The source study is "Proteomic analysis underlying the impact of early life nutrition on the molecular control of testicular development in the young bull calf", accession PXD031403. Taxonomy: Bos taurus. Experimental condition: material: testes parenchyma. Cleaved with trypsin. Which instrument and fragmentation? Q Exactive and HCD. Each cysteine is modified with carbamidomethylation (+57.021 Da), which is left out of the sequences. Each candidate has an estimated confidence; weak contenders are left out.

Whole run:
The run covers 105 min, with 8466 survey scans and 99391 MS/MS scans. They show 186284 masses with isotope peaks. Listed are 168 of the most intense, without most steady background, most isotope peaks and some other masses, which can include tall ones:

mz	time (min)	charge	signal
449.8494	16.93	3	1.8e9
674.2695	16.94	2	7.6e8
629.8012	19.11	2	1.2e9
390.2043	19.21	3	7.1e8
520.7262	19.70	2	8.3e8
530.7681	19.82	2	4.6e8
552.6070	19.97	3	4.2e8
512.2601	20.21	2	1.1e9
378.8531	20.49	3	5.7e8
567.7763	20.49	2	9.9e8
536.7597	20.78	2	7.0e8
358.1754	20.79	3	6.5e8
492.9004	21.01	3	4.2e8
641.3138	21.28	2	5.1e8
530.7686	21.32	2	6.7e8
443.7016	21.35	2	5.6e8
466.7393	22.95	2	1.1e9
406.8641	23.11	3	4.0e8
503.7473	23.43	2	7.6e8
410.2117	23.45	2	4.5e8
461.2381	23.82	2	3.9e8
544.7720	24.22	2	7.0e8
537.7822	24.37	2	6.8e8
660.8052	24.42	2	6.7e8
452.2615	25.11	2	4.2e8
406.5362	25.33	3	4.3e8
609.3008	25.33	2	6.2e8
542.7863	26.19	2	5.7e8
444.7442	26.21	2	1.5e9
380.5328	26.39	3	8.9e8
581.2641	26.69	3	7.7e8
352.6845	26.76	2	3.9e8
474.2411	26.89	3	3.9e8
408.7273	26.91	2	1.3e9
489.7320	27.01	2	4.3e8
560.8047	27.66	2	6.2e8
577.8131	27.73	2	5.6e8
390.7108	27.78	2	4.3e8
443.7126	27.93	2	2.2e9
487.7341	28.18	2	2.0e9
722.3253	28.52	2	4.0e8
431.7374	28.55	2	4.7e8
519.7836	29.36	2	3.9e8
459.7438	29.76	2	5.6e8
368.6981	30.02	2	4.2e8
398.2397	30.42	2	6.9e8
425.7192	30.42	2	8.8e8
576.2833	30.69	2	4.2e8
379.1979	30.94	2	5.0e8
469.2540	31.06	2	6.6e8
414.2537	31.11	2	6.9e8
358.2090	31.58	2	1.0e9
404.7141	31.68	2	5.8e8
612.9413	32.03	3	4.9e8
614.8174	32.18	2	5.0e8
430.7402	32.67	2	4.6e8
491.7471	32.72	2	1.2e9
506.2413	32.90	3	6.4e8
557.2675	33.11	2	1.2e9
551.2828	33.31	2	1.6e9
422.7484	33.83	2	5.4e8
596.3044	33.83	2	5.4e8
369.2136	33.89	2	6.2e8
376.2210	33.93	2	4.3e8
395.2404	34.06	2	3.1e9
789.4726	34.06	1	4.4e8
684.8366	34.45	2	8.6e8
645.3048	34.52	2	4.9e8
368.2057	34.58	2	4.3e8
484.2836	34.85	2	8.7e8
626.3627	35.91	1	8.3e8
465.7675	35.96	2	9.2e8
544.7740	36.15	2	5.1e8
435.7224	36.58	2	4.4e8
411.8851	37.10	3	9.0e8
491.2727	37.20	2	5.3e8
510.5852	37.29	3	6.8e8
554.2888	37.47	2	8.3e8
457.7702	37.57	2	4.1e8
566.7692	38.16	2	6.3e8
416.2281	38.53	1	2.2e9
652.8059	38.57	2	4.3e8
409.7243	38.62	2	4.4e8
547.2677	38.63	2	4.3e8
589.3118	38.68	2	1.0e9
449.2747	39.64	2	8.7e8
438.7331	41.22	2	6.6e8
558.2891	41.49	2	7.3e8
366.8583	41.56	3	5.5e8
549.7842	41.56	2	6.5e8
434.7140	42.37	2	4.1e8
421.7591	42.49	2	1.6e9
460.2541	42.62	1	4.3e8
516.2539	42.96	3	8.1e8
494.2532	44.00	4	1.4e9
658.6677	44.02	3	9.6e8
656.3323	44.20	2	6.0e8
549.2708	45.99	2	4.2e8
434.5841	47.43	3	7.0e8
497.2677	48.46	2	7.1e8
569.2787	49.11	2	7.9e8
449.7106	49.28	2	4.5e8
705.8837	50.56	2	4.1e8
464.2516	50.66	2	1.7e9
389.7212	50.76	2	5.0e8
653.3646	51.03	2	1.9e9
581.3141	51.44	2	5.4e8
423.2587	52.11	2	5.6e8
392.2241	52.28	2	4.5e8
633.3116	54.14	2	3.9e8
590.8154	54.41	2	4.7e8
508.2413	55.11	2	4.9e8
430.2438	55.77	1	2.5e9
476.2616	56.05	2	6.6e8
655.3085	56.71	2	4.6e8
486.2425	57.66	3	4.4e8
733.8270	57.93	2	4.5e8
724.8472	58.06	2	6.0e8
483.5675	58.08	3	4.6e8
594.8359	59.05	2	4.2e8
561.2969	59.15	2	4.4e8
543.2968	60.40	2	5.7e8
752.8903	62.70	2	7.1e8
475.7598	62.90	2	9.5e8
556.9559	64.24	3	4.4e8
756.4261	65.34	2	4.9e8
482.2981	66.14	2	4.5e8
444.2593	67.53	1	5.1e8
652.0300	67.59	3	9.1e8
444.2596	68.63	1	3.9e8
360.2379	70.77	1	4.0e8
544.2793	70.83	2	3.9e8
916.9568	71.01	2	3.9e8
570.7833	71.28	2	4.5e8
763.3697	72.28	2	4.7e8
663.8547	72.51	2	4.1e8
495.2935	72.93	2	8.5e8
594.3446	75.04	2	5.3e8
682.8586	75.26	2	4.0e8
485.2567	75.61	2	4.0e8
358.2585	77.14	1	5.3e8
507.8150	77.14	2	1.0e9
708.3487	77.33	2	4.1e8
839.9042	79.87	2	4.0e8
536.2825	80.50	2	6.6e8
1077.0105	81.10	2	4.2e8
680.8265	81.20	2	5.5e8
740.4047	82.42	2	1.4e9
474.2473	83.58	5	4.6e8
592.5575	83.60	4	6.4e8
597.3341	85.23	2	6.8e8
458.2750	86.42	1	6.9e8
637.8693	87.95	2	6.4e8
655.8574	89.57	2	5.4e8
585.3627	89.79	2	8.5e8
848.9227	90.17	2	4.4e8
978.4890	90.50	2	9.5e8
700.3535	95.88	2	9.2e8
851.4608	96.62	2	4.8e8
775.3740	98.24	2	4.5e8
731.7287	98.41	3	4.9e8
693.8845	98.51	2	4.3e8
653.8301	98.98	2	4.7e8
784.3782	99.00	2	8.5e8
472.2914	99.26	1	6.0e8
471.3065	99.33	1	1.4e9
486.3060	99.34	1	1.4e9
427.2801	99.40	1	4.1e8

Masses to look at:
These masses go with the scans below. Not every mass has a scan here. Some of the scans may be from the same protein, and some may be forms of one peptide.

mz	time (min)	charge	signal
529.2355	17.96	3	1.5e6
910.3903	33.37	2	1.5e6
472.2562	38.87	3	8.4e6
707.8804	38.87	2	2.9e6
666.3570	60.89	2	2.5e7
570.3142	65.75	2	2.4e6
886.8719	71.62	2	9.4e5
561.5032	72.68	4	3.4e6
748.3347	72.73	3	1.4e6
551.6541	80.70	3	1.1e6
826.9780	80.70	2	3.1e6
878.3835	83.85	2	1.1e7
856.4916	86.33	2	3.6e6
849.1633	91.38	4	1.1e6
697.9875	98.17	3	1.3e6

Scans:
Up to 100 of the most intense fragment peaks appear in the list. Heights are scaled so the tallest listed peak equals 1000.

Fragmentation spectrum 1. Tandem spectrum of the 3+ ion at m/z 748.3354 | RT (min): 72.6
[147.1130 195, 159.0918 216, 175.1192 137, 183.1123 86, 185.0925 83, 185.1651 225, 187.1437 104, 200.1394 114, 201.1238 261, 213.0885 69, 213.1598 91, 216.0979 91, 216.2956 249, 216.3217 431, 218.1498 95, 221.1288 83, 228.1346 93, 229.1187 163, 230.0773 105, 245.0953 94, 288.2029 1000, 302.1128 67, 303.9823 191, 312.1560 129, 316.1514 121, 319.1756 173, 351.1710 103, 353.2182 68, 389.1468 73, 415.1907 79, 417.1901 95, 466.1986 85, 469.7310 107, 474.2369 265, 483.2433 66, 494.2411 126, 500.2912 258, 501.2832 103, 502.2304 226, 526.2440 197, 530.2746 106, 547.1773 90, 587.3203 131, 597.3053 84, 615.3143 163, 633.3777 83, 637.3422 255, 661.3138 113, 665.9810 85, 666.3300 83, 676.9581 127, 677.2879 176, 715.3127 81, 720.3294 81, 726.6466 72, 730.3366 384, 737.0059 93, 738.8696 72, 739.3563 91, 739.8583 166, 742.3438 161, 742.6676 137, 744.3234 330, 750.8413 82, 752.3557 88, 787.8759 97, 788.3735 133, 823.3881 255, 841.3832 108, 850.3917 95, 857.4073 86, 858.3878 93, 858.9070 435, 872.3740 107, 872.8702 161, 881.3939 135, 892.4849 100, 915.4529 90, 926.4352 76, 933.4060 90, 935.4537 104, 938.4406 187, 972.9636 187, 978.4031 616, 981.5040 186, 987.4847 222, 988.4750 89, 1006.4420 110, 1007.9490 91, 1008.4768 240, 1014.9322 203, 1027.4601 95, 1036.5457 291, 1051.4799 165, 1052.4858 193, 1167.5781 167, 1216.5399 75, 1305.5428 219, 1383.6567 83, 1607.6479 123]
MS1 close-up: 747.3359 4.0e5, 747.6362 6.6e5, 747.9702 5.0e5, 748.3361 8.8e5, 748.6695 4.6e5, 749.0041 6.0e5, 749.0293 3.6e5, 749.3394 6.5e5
First choice: SQQERDPWYDWDHPDLR [99%]
From: NADH dehydrogenase [ubiquinone] 1 beta subcomplex subunit 8, mitochondrial (NDUFB8, Q02372)
Fragment matches:
159.0918 → Imm-W
175.1192 → y1+
216.0979 → b2+
288.2029 → y2+
319.1756 → y5++
469.7310 → y7++
500.2912 → y4+
637.3422 → y5+
742.3438 → p-H2O+++
742.6676 → p-NH3+++
744.3234 → b6+
841.3832 → b7+
872.3740 → b13++
872.8702 → b13++ 13C
938.4406 → y7+
978.4031 → b15++
1027.4601 → b8+
1216.5399 → y9+
1305.5428 → b10+
Likely co-fragmented peptide: ISEMGSYQELLAR, 2+, precursor 748.87. Ions: b2+ 201.1238, y7+ 892.4849, y9+ 1036.5457, y10+ 1167.5781, y12+ 1383.6567

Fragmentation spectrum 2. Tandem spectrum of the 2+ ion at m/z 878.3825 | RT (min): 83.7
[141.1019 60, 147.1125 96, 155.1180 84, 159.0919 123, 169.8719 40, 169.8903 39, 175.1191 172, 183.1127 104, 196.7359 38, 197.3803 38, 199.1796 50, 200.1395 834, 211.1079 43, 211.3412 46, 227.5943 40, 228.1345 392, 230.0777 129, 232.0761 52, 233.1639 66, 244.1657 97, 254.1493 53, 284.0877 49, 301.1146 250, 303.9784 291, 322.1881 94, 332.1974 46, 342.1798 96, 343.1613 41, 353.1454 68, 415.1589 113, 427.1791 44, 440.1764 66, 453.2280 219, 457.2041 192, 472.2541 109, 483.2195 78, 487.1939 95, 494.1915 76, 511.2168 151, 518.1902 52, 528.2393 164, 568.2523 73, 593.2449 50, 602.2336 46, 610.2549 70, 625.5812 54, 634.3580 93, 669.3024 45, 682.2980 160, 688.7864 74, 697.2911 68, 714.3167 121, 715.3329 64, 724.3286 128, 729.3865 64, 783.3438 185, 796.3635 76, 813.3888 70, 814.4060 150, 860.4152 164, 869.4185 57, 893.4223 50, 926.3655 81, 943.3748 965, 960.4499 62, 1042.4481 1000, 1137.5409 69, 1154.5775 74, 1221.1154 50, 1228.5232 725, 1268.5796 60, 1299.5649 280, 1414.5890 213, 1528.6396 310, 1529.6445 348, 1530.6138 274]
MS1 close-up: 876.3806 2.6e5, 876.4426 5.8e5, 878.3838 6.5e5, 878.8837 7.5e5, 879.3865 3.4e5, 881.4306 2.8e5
First choice: NINDAWVCTNDMFR [99%]
From: Nuclear transport factor 2 (NUTF2, Q32KP9)
Fragment matches:
159.0919 → Imm-W
175.1191 → y1+
200.1395 → a2+
211.1079 → b2-NH3+
228.1345 → b2+
230.0777 → int(ND)
301.1146 → int(NDA)
322.1881 → y2+
342.1798 → b3+
343.1613 → int(IND)
440.1764 → b4-NH3+
453.2280 → y3+
457.2041 → b4+
487.1939 → int(NDAW)
511.2168 → b5-NH3+
528.2393 → b5+
568.2523 → y4+
682.2980 → y5+
697.2911 → b6-NH3+
714.3167 → b6+
783.3438 → y6+
796.3635 → b7-NH3+
813.3888 → b7+
943.3748 → y7+
1042.4481 → y8+
1228.5232 → y9+
1299.5649 → y10+
1414.5890 → y11+
1528.6396 → y12+
1529.6445 → y12+ 13C

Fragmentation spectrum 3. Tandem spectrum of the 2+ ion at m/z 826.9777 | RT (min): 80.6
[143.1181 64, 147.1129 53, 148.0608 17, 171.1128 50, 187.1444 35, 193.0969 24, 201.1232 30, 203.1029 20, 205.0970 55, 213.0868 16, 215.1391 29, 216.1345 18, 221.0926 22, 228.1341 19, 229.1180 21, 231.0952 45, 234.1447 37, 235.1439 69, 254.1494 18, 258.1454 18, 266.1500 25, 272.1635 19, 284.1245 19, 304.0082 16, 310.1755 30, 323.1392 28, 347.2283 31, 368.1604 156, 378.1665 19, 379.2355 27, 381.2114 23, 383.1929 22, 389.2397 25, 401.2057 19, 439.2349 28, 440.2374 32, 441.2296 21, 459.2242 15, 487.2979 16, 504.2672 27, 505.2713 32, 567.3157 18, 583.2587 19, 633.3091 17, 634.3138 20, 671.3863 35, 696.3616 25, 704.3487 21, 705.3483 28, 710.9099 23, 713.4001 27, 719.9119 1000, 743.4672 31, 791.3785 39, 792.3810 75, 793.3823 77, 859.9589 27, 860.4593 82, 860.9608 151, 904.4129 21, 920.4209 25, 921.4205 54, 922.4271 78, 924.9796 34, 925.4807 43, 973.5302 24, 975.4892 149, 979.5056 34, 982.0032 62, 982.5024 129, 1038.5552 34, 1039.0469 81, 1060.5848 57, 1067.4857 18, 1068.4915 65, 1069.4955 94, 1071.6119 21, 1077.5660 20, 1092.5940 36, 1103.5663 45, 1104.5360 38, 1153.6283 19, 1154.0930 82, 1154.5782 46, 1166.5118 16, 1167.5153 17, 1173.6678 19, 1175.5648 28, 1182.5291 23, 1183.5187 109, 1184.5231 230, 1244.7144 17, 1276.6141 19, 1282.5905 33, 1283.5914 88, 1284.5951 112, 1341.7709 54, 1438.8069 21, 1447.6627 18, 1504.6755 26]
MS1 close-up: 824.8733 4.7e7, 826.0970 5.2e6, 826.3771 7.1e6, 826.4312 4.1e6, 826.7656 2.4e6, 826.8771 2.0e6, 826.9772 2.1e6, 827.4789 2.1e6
First choice: TLPPAISTEPSVILSK [99%]
From: Metadherin (MTDH, Q24JZ4)
Fragment matches:
147.1129 → y1+
187.1444 → a2+
215.1391 → b2+
216.1345 → y2-H2O+
234.1447 → y2+
266.1500 → int(PPA)
347.2283 → y3+
379.2355 → int(LPPA)
567.3157 → int(PPAIST)
671.3863 → y13++
710.9099 → y14-H2O++
719.9119 → y14++
743.4672 → y7+
1060.5848 → y10+
1173.6678 → y11+
1244.7144 → y12+
1341.7709 → y13+
1438.8069 → y14+

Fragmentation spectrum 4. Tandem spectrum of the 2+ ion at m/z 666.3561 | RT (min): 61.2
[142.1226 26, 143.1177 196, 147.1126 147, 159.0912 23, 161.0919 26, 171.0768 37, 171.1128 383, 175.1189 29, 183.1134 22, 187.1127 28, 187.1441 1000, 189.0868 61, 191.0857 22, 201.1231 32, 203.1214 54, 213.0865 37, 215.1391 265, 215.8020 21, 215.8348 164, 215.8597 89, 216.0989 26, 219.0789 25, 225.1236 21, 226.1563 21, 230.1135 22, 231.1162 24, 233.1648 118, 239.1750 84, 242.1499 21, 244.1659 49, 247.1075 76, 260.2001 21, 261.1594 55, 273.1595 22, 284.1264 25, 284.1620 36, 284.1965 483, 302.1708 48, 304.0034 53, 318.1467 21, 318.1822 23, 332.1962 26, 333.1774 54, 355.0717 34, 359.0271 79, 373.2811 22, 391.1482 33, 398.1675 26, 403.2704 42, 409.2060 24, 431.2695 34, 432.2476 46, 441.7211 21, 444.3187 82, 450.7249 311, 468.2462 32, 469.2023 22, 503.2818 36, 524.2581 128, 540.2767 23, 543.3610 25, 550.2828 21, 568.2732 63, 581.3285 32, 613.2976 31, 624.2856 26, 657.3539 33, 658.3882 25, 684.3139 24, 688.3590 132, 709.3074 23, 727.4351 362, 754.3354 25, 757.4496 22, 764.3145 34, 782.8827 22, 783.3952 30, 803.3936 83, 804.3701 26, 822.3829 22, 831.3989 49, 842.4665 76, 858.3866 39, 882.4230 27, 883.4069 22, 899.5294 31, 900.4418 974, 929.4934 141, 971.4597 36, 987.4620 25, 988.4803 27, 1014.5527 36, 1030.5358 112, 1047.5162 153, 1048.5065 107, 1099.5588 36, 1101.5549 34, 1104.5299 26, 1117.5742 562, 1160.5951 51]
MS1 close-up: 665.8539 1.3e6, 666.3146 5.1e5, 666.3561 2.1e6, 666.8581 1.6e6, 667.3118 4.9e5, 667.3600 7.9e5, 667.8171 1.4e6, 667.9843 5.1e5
First choice: TISTSDPADALIK [99%]
From: Metadherin (MTDH, Q24JZ4)
Fragment matches:
147.1126 → y1+
187.1441 → a2+
215.1391 → b2+
260.2001 → y2+
284.1264 → int(DPA)
284.1620 → b3-H2O+
302.1708 → b3+
373.2811 → y3+
391.1482 → int(STSD)
444.3187 → y4+
468.2462 → int(PADAL)
550.2828 → y11-H2O++
581.3285 → int(PADALI)
657.3539 → p-H2O++
684.3139 → b7-H2O+
727.4351 → y7+
842.4665 → y8+
929.4934 → y9+
1030.5358 → y10+
1099.5588 → y11-H2O+
1117.5742 → y11+
Likely co-fragmented peptide: AVLFPDGQAVGEK, 2+, precursor 665.85. Ions: b2+ 171.1128, b3+ 284.1965, y3+ 333.1774, y4+ 432.2476, y5+ 503.2818, y7+ 688.3590, y8+ 803.3936, y9+ 900.4418, y10+ 1047.5162, y11+ 1160.5951

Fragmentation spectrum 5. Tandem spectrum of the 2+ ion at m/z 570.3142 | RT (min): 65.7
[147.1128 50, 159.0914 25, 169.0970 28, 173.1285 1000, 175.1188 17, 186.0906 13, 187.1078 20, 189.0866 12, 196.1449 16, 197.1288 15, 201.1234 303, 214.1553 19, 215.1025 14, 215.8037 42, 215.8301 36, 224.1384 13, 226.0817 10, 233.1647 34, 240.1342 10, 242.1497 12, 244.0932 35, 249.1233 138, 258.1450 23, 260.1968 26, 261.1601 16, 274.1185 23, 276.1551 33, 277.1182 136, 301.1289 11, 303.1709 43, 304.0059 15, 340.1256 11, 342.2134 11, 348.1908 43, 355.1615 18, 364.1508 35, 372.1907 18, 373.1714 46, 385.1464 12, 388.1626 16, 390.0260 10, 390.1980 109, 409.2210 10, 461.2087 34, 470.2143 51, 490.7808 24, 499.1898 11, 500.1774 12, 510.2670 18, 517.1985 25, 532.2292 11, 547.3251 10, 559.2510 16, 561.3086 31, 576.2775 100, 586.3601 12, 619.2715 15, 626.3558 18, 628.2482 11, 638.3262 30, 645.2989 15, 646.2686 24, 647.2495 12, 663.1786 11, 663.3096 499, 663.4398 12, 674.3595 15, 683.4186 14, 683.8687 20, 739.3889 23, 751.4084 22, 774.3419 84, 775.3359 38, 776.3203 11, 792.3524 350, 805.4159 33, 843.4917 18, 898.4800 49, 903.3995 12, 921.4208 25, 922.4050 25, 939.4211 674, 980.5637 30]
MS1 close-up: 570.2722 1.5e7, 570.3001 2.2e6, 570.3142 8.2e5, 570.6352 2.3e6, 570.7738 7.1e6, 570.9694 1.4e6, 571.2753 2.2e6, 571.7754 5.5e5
First choice: QLFLQTYAR [90%]
From: Coatomer subunit alpha (COPA, Q27954)
Fragment matches:
175.1188 → y1+
214.1553 → a2+
224.1384 → b2-H2O+
242.1497 → b2+
372.1907 → b3-NH3+
409.2210 → y3+
510.2670 → y4+
561.3086 → p-H2O++
638.3262 → y5+
751.4084 → y6+
898.4800 → y7+
Likely co-fragmented peptide: SLFESWNEK, 2+, precursor 570.27. Ions: y1+ 147.1128, b2+ 201.1234, y2+ 276.1551, b3+ 348.1908, y3+ 390.1980, y4+ 576.2775, y5+ 663.3096, y6+ 792.3524, y7+ 939.4211

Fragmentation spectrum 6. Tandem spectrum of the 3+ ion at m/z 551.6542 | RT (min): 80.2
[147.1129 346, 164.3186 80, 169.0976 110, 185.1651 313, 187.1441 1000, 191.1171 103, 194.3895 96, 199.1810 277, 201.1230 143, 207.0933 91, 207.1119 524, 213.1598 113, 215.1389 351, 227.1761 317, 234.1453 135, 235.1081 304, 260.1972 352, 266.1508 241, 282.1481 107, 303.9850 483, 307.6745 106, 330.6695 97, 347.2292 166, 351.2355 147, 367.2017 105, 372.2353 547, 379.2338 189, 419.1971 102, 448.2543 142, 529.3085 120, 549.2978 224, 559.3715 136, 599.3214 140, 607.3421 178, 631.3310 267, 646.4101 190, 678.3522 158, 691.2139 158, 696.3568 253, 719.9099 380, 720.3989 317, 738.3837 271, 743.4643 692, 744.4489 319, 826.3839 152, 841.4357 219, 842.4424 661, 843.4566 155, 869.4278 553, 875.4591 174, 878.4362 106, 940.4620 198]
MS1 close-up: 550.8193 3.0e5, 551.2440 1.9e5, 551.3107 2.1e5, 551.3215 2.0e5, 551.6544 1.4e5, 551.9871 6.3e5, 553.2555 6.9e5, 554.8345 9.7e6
The same neutral mass as scan 3, in a different charge state and at about the same time. The peaks in common include scan 3's b2+, y1+, y2+, y3+, y7+ and y14++.
First choice: TLPPAISTEPSVILSK [90%]
From: Metadherin (MTDH, Q24JZ4)
Fragment matches:
147.1129 → y1+
187.1441 → a2+
215.1389 → b2+
234.1453 → y2+
266.1508 → int(PPA)
347.2292 → y3+
372.2353 → y7++
379.2338 → int(LPPA)
559.3715 → y5+
646.4101 → y6+
719.9099 → y14++
743.4643 → y7+
Likely co-fragmented peptide: YAMMFAELK, 2+, precursor 552.27. Ions: b2+ 235.1081, y2+ 260.1972, y5+ 607.3421, y6+ 738.3837, y7+ 869.4278, y8+ 940.4620

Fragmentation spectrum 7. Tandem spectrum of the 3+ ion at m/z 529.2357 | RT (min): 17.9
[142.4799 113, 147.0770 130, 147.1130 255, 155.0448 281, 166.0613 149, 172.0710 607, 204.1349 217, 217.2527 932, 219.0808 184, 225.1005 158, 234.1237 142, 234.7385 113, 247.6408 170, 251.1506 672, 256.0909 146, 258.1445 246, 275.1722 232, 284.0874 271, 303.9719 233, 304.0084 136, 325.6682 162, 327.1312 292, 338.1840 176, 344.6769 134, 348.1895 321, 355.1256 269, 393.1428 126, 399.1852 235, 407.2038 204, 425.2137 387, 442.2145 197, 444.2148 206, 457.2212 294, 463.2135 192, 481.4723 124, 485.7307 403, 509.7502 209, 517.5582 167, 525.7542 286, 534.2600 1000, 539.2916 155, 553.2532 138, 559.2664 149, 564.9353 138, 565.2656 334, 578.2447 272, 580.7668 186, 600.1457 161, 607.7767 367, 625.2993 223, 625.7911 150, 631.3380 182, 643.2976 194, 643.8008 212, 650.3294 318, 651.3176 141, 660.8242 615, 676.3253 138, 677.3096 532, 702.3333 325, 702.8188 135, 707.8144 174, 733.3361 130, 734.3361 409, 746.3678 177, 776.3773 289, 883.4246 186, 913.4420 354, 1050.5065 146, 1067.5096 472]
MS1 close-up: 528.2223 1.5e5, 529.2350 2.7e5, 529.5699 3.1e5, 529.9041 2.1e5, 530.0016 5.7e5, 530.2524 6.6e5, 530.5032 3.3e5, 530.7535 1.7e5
First choice: GNEAM[+15.9949]PSHDLNEQK [99%]
From: Golgi membrane protein 1 (GOLM1, A0AAA9SKW7)
Fragment matches:
147.1130 → y1+
155.0448 → b2-NH3+
172.0710 → b2+
258.1445 → y2-NH3+
275.1722 → y2+
284.0874 → b3-NH3+
355.1256 → b4-NH3+
442.2145 → y7++
485.7307 → y8++
525.7542 → y9-NH3++
534.2600 → y9++
607.7767 → y10++
631.3380 → y5+
643.2976 → y11++
643.8008 → y11++ 13C
707.8144 → y12++
746.3678 → y6+
883.4246 → y7+
1067.5096 → y9+
Likely co-fragmented peptide: LHSSPQM[+15.9949]AAQHHVVDDGSGK, 4+, precursor 530.00. Ions: y2+ 204.1349, b2+ 251.1506, b3+ 338.1840, y4+ 348.1895, b4+ 425.2137, y5+ 463.2135, y6+ 578.2447, y7+ 677.3096, y8+ 776.3773, y9+ 913.4420

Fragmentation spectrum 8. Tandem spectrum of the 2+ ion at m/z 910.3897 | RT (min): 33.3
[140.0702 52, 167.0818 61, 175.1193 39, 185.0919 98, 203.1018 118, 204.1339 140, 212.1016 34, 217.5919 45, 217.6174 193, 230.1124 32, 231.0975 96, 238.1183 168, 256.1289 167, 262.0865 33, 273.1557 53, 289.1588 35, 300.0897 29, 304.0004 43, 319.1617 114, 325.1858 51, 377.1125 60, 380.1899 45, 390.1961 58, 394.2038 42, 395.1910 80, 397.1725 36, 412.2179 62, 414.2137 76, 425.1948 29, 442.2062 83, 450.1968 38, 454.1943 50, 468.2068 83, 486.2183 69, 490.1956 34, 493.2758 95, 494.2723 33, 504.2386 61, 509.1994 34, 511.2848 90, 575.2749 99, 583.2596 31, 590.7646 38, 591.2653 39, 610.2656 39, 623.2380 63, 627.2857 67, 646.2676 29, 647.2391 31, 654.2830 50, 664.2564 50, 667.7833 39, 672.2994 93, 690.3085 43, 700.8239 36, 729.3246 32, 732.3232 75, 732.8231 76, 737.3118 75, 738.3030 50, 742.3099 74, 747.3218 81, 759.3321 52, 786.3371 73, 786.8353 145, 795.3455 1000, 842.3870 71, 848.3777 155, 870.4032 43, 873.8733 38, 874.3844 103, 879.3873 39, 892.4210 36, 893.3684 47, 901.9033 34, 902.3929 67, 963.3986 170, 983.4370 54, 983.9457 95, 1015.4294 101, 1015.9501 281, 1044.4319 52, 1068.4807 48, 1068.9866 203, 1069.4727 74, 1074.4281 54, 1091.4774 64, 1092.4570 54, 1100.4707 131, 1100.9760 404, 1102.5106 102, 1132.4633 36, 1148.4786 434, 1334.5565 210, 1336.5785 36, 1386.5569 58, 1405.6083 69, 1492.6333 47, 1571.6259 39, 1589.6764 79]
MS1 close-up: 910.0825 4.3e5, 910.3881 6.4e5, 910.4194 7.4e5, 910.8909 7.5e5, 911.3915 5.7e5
First choice: TEPSAWGQDTGDANAN[+0.9840]GK [99%]
From: Metadherin (MTDH, Q24JZ4)
Fragment matches:
167.0818 → int(PS-H2O)
185.0919 → int(PS)
203.1018 → a2+
204.1339 → y2+
231.0975 → b2+
238.1183 → int(PSA-H2O)
256.1289 → int(PSA)
319.1617 → y3+
390.1961 → y4+
397.1725 → b4-H2O+
442.2062 → int(PSAW)
468.2068 → b5-H2O+
486.2183 → b5+
504.2386 → y5+
575.2749 → y6+
627.2857 → int(PSAWGQ)
654.2830 → b6-H2O+
667.7833 → y13++
672.2994 → b6+
690.3085 → y7+
729.3246 → b7+
738.3030 → y15-NH3++
747.3218 → y8+
786.3371 → y16-H2O++
786.8353 → y16-NH3++
795.3455 → y16++
848.3777 → y9+
963.3986 → y10+
1074.4281 → y11-NH3+
1091.4774 → y11+
1148.4786 → y12+
1334.5565 → y13+
1405.6083 → y14+
1492.6333 → y15+
1589.6764 → y16+

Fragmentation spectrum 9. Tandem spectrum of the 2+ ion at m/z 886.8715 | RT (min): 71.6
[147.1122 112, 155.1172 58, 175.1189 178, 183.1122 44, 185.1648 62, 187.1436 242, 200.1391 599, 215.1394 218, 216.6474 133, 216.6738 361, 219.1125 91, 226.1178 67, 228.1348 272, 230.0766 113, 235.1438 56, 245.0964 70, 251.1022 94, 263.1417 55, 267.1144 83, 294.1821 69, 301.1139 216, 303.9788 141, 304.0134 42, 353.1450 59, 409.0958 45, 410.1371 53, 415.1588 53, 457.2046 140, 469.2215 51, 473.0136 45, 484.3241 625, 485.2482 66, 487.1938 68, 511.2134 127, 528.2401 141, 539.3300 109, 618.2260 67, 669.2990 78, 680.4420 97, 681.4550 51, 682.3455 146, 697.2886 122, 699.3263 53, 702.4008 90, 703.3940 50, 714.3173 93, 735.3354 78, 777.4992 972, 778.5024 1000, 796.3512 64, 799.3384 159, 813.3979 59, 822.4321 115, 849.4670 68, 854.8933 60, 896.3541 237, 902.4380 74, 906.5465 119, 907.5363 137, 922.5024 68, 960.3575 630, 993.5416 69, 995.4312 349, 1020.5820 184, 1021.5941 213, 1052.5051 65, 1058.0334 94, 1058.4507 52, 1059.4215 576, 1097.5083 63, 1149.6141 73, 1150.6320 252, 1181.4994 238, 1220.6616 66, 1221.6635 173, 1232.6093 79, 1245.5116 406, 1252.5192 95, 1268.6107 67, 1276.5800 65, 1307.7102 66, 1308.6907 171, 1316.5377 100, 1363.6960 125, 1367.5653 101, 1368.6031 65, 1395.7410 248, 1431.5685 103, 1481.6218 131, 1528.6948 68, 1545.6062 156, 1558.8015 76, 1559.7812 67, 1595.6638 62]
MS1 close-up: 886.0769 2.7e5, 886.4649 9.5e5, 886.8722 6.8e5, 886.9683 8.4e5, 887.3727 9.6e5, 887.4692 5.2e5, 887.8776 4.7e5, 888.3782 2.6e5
Against scan 2, the neutral mass is about 16.98 Da heavier. Shared peaks include that scan's b2+, b4+, b5+, b6+, b7+ and y1+. Moved by the same mass: that scan's y7+ to 960.3575, y8+ to 1059.4215, y9+ to 1245.5116, y10+ to 1316.5377, y11+ to 1431.5685.
First choice: NINDAWVCTN[+0.9840]DM[+15.9949]FR [95%]
From: Nuclear transport factor 2 (NUTF2, Q32KP9)
Fragment matches:
175.1189 → y1+
200.1391 → a2+
228.1348 → b2+
301.1139 → int(NDA)
410.1371 → int(DM[+15.9949]F)
457.2046 → b4+
469.2215 → y3+
487.1938 → int(NDAW)
511.2134 → b5-NH3+
528.2401 → b5+
697.2886 → b6-NH3+
714.3173 → b6+
813.3979 → b7+
896.3541 → y7-CH4SO+
960.3575 → y7+
995.4312 → y8-CH4SO+
1059.4215 → y8+
1181.4994 → y9-CH4SO+
1245.5116 → y9+
1316.5377 → y10+
1367.5653 → y11-CH4SO+
1431.5685 → y11+
1545.6062 → y12+

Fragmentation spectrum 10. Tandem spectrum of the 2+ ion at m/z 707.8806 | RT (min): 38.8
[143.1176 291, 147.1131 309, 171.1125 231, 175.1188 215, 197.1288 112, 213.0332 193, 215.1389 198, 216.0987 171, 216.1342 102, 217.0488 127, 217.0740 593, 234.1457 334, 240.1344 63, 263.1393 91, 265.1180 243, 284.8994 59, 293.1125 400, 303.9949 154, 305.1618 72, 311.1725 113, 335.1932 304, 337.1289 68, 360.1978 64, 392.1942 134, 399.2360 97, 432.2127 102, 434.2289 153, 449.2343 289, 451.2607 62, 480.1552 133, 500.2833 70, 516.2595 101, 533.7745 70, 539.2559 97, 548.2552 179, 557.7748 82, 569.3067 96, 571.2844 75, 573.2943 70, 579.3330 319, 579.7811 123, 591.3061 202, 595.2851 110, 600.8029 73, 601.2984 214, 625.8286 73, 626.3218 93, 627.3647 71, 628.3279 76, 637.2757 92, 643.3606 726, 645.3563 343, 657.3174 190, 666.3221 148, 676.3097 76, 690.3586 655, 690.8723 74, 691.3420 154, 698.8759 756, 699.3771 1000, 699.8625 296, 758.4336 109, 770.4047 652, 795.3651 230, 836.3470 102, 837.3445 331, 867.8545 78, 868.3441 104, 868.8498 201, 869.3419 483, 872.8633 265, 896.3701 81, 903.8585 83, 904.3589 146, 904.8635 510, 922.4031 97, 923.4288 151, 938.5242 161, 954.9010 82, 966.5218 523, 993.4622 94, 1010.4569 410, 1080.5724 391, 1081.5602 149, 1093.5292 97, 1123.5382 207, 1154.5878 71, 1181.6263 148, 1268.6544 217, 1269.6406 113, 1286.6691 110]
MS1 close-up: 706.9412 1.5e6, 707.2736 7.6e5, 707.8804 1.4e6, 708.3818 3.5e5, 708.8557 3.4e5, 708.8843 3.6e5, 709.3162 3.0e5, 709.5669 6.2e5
First choice: EIREELPVNTSK [99%]
From: Metadherin (MTDH, Q24JZ4)
Fragment matches:
147.1131 → y1+
215.1389 → a2+
216.1342 → y2-H2O+
234.1457 → y2+
311.1725 → int(PVN)
335.1932 → y3+
399.2360 → b3+
432.2127 → y4-NH3+
434.2289 → b7++
449.2343 → y4+
591.3061 → b10++
625.8286 → b11-H2O++
626.3218 → b11-NH3++
628.3279 → y6-NH3+
643.3606 → y11++
645.3563 → y6+
657.3174 → b5+
698.8759 → p-H2O++
699.3771 → p-NH3++
758.4336 → y7+
770.4047 → b6+
966.5218 → b8+
1080.5724 → b9+
1181.6263 → b10+
1268.6544 → b11+
Likely co-fragmented peptide: YEISQEAYEQR, 2+, precursor 708.33. Ions: y1+ 175.1188, b2+ 293.1125, y4+ 595.2851, y5+ 666.3221, y6+ 795.3651, y7+ 923.4288, y8+ 1010.4569, y9+ 1123.5382

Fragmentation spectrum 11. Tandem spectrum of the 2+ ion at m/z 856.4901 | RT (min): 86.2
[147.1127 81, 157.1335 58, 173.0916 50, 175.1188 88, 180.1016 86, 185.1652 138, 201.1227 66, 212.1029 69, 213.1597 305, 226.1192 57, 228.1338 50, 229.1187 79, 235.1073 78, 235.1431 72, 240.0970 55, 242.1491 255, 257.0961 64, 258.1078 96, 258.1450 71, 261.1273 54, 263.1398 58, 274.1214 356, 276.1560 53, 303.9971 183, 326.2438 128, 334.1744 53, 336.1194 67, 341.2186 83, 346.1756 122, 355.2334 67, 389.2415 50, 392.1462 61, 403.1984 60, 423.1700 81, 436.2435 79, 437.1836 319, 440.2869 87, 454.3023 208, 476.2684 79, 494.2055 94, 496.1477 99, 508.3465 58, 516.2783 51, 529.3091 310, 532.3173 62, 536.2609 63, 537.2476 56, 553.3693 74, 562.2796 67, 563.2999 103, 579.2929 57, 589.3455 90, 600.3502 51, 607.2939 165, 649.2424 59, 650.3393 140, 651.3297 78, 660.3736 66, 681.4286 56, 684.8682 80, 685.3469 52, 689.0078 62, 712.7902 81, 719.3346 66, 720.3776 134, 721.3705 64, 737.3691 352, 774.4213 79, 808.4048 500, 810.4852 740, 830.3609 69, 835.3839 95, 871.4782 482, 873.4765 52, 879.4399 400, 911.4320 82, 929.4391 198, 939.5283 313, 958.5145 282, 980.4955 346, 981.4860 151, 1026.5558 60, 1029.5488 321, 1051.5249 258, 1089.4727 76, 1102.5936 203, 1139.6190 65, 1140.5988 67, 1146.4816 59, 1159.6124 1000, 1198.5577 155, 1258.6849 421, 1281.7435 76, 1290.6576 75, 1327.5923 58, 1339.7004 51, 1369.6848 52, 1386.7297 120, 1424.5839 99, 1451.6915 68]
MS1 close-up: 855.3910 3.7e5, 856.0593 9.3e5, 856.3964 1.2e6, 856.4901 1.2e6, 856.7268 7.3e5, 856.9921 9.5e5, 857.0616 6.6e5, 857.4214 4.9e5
First choice: VLIQVGYEPLAPTVGR [99%]
From: Mitochondrial carrier homolog 2 (MTCH2, Q9N285)
Fragment matches:
175.1188 → y1+
185.1652 → a2+
213.1597 → b2+
258.1450 → int(TVG)
326.2438 → b3+
341.2186 → int(IQV)
355.2334 → int(LIQ)
454.3023 → b4+
529.3091 → y5+
553.3693 → b5+
600.3502 → y6+
684.8682 → y13-H2O++
810.4852 → y8+
939.5283 → y9+
1102.5936 → y10+
1159.6124 → y11+
1258.6849 → y12+
1386.7297 → y13+
Likely co-fragmented peptide: LCYVALDFEQEM[+15.9949]ATAASSSSLEK, 3+, precursor 856.06. Ions: y1+ 147.1127, b2+ 274.1214, y2+ 276.1560, y3+ 389.2415, b3+ 437.1836, y4+ 476.2684, y5+ 563.2999, b5+ 607.2939, y6+ 650.3393, b6+ 720.3776, y7+ 737.3691, y8+ 808.4048, y9+ 879.4399, y10+ 980.4955, y11+ 1051.5249, y12+ 1198.5577

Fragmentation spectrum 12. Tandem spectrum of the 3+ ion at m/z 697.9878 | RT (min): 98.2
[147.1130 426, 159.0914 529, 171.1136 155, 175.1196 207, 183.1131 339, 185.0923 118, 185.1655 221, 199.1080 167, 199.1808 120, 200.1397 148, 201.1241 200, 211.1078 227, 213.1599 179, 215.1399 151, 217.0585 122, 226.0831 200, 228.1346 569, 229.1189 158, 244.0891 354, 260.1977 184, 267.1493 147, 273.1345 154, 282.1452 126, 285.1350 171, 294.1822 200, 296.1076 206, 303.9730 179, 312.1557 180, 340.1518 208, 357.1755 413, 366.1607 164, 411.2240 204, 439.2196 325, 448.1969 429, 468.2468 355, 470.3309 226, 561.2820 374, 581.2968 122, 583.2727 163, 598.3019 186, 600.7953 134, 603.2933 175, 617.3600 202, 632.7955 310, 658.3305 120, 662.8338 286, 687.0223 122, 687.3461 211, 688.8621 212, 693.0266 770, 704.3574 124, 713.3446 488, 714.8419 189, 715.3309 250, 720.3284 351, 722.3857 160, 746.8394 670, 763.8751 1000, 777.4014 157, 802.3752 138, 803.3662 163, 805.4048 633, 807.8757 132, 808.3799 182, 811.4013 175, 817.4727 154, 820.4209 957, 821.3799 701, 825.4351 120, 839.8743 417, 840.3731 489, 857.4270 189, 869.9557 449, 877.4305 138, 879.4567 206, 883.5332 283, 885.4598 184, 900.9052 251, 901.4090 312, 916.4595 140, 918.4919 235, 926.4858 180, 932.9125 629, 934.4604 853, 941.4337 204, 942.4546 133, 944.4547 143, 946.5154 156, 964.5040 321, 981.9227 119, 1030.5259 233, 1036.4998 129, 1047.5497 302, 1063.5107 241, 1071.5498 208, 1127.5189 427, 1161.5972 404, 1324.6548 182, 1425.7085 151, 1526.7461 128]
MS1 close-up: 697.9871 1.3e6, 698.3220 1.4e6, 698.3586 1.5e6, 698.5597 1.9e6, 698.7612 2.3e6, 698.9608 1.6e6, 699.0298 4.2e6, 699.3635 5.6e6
First choice: LNWGEPMHWDLDM[+15.9949]YIR [99%]
From: NADH dehydrogenase [ubiquinone] 1 beta subcomplex subunit 8, mitochondrial (NDUFB8, Q02372)
Fragment matches:
159.0914 → Imm-W
175.1196 → y1+
200.1397 → a2+
211.1078 → b2-NH3+
228.1346 → b2+
598.3019 → y4+
600.7953 → y9-CH4SO++
632.7955 → y9++
714.8419 → y11-CH4SO++
746.8394 → y11++
807.8757 → y13-CH4SO++
808.3799 → y13-CH4SO++ 13C
839.8743 → y13++
840.3731 → y13++ 13C
932.9125 → y14++
941.4337 → y7+
1127.5189 → y8+
Likely co-fragmented peptide: FHYLPFLPTTEDVYDCKVEHLGLNEPLLK, 5+, precursor 698.36. Ions: y1+ 147.1130, y2+ 260.1977, b2+ 285.1350, b3+ 448.1969, y4+ 470.3309, b4+ 561.2820, b6+ 805.4048, b7+ 918.4919

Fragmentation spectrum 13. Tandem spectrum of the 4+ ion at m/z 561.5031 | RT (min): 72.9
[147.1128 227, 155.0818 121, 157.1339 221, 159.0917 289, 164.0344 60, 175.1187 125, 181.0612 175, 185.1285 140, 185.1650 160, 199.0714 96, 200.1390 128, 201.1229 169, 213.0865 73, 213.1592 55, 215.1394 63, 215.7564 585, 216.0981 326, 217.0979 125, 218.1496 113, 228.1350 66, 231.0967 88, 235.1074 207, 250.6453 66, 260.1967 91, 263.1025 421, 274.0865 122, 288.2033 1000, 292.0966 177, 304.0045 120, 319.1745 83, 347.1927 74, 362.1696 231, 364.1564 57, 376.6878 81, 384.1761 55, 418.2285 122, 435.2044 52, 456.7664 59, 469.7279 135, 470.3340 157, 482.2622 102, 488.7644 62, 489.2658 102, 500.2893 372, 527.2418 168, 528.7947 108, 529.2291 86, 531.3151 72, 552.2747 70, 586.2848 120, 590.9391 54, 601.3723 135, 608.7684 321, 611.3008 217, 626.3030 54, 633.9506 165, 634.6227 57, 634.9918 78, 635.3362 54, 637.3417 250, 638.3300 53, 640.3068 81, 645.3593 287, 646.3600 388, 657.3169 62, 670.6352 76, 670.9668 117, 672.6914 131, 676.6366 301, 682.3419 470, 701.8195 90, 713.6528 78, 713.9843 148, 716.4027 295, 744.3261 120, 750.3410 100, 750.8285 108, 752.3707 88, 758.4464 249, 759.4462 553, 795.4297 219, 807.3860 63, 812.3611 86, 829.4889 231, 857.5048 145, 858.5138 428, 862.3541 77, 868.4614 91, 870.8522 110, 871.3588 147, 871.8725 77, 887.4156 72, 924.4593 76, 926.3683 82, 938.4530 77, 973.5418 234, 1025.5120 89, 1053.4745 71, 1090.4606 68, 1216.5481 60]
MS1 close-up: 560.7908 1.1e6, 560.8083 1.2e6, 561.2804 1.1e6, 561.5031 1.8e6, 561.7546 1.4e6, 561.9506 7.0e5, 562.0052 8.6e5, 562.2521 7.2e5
Same neutral mass as scan 1, at another charge and at about the same time. Shared peaks include scan 1's y1+, y2+, y4+, y5+, y5++, y7+, y7++ and y9+.
First choice: SQQERDPWYDWDHPDLR [99%]
From: NADH dehydrogenase [ubiquinone] 1 beta subcomplex subunit 8, mitochondrial (NDUFB8, Q02372)
Fragment matches:
159.0917 → Imm-W
175.1187 → y1+
199.0714 → b2-NH3+
216.0981 → b2+
250.6453 → y4++
288.2033 → y2+
319.1745 → y5++
364.1564 → b6-NH3++
376.6878 → y6++
469.7279 → y7++
500.2893 → y4+
527.2418 → y8++
590.9391 → y13+++
608.7684 → y9++
633.9506 → y14+++
637.3417 → y5+
676.6366 → y15+++
701.8195 → y10++
744.3261 → b6+
750.3410 → y11++
752.3707 → y6+
938.4530 → y7+
1053.4745 → y8+
1216.5481 → y9+
Likely co-fragmented peptide: FDVINLAAEK, 2+, precursor 560.31. Ions: y1+ 147.1128, b2+ 263.1025, y3+ 347.1927, b3+ 362.1696, y4+ 418.2285, y5+ 531.3151, y6+ 645.3593, y7+ 758.4464, y8+ 857.5048

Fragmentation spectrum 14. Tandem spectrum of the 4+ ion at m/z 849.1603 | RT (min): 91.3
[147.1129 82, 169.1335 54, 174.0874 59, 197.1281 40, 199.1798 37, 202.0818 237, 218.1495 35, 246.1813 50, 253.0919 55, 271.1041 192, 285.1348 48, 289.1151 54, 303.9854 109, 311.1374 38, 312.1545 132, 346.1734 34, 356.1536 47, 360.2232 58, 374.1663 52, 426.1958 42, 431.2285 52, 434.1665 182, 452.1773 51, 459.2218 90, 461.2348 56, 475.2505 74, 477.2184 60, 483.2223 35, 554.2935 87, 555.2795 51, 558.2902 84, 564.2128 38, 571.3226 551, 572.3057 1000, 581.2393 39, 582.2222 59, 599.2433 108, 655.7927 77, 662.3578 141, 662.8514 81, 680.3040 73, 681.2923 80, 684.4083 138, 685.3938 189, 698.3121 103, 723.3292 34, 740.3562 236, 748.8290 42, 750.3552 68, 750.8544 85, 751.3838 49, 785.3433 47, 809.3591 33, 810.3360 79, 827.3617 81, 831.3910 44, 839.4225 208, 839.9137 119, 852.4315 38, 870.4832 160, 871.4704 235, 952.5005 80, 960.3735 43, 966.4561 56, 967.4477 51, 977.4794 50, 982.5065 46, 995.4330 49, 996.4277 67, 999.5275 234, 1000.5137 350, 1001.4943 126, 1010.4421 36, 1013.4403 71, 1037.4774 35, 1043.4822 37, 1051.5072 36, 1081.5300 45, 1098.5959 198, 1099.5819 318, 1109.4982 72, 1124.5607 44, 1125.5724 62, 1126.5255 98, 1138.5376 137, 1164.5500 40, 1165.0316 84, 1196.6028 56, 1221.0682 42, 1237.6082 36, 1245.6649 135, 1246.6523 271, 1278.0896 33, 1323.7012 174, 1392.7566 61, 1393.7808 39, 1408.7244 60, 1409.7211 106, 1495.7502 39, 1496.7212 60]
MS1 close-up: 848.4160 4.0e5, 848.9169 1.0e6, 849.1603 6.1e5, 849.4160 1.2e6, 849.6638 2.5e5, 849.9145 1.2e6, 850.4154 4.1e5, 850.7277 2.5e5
First choice: FHEFHSPALEDADFDN[+0.9840]KPMVLLVGQYSTGK [55%]; FHEFHSPALEDADFDNKPMVLLVGQYSTGK with an M+1 precursor [30%]
Deamidation and a 13C precursor both add about 1 Da.
From: EH domain-containing protein 1 (EHD1, Q5E9R3)
Fragment matches (best match):
147.1129 → y1+
285.1348 → b2+
477.2184 → b8++
555.2795 → y5+
655.7927 → b11++
680.3040 → b5-H2O+
698.3121 → b5+
723.3292 → y7-NH3+
740.3562 → y7+
748.8290 → b13++
785.3433 → b6+
839.4225 → y8+
952.5005 → y9+
1164.5500 → y21++
1165.0316 → b20++
1278.0896 → b22++
1392.7566 → y13+

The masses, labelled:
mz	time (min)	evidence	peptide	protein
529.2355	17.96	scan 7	GNEAM[+15.9949]PSHDLNEQK	GOLM1
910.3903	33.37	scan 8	TEPSAWGQDTGDANAN[+0.9840]GK	MTDH
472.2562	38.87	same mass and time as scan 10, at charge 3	EIREELPVNTSK	MTDH
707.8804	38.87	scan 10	EIREELPVNTSK	MTDH
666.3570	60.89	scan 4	TISTSDPADALIK	MTDH
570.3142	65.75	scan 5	QLFLQTYAR	COPA
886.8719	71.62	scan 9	NINDAWVCTN[+0.9840]DM[+15.9949]FR	NUTF2
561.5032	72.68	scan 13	SQQERDPWYDWDHPDLR	NDUFB8
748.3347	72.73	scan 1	SQQERDPWYDWDHPDLR	NDUFB8
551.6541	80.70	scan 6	TLPPAISTEPSVILSK	MTDH
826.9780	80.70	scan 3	TLPPAISTEPSVILSK	MTDH
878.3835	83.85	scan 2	NINDAWVCTNDMFR	NUTF2
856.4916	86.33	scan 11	VLIQVGYEPLAPTVGR	MTCH2
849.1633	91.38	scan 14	FHEFHSPALEDADFDN[+0.9840]KPMVLLVGQYSTGK (uncertain)	EHD1
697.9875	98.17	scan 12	LNWGEPMHWDLDM[+15.9949]YIR	NDUFB8

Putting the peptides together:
- Scans 1, 12 and 13: 2 peptides of NADH dehydrogenase [ubiquinone] 1 beta subcomplex subunit 8, mitochondrial (NDUFB8, Q02372). These scans cover residues 82-114 of its 186 residues.
- Scans 3, 4, 6, 8 and 10: 4 peptides of Metadherin (MTDH, Q24JZ4). These scans cover residues 318-335, 469-480, 493-505 and 512-527 of its 583 residues.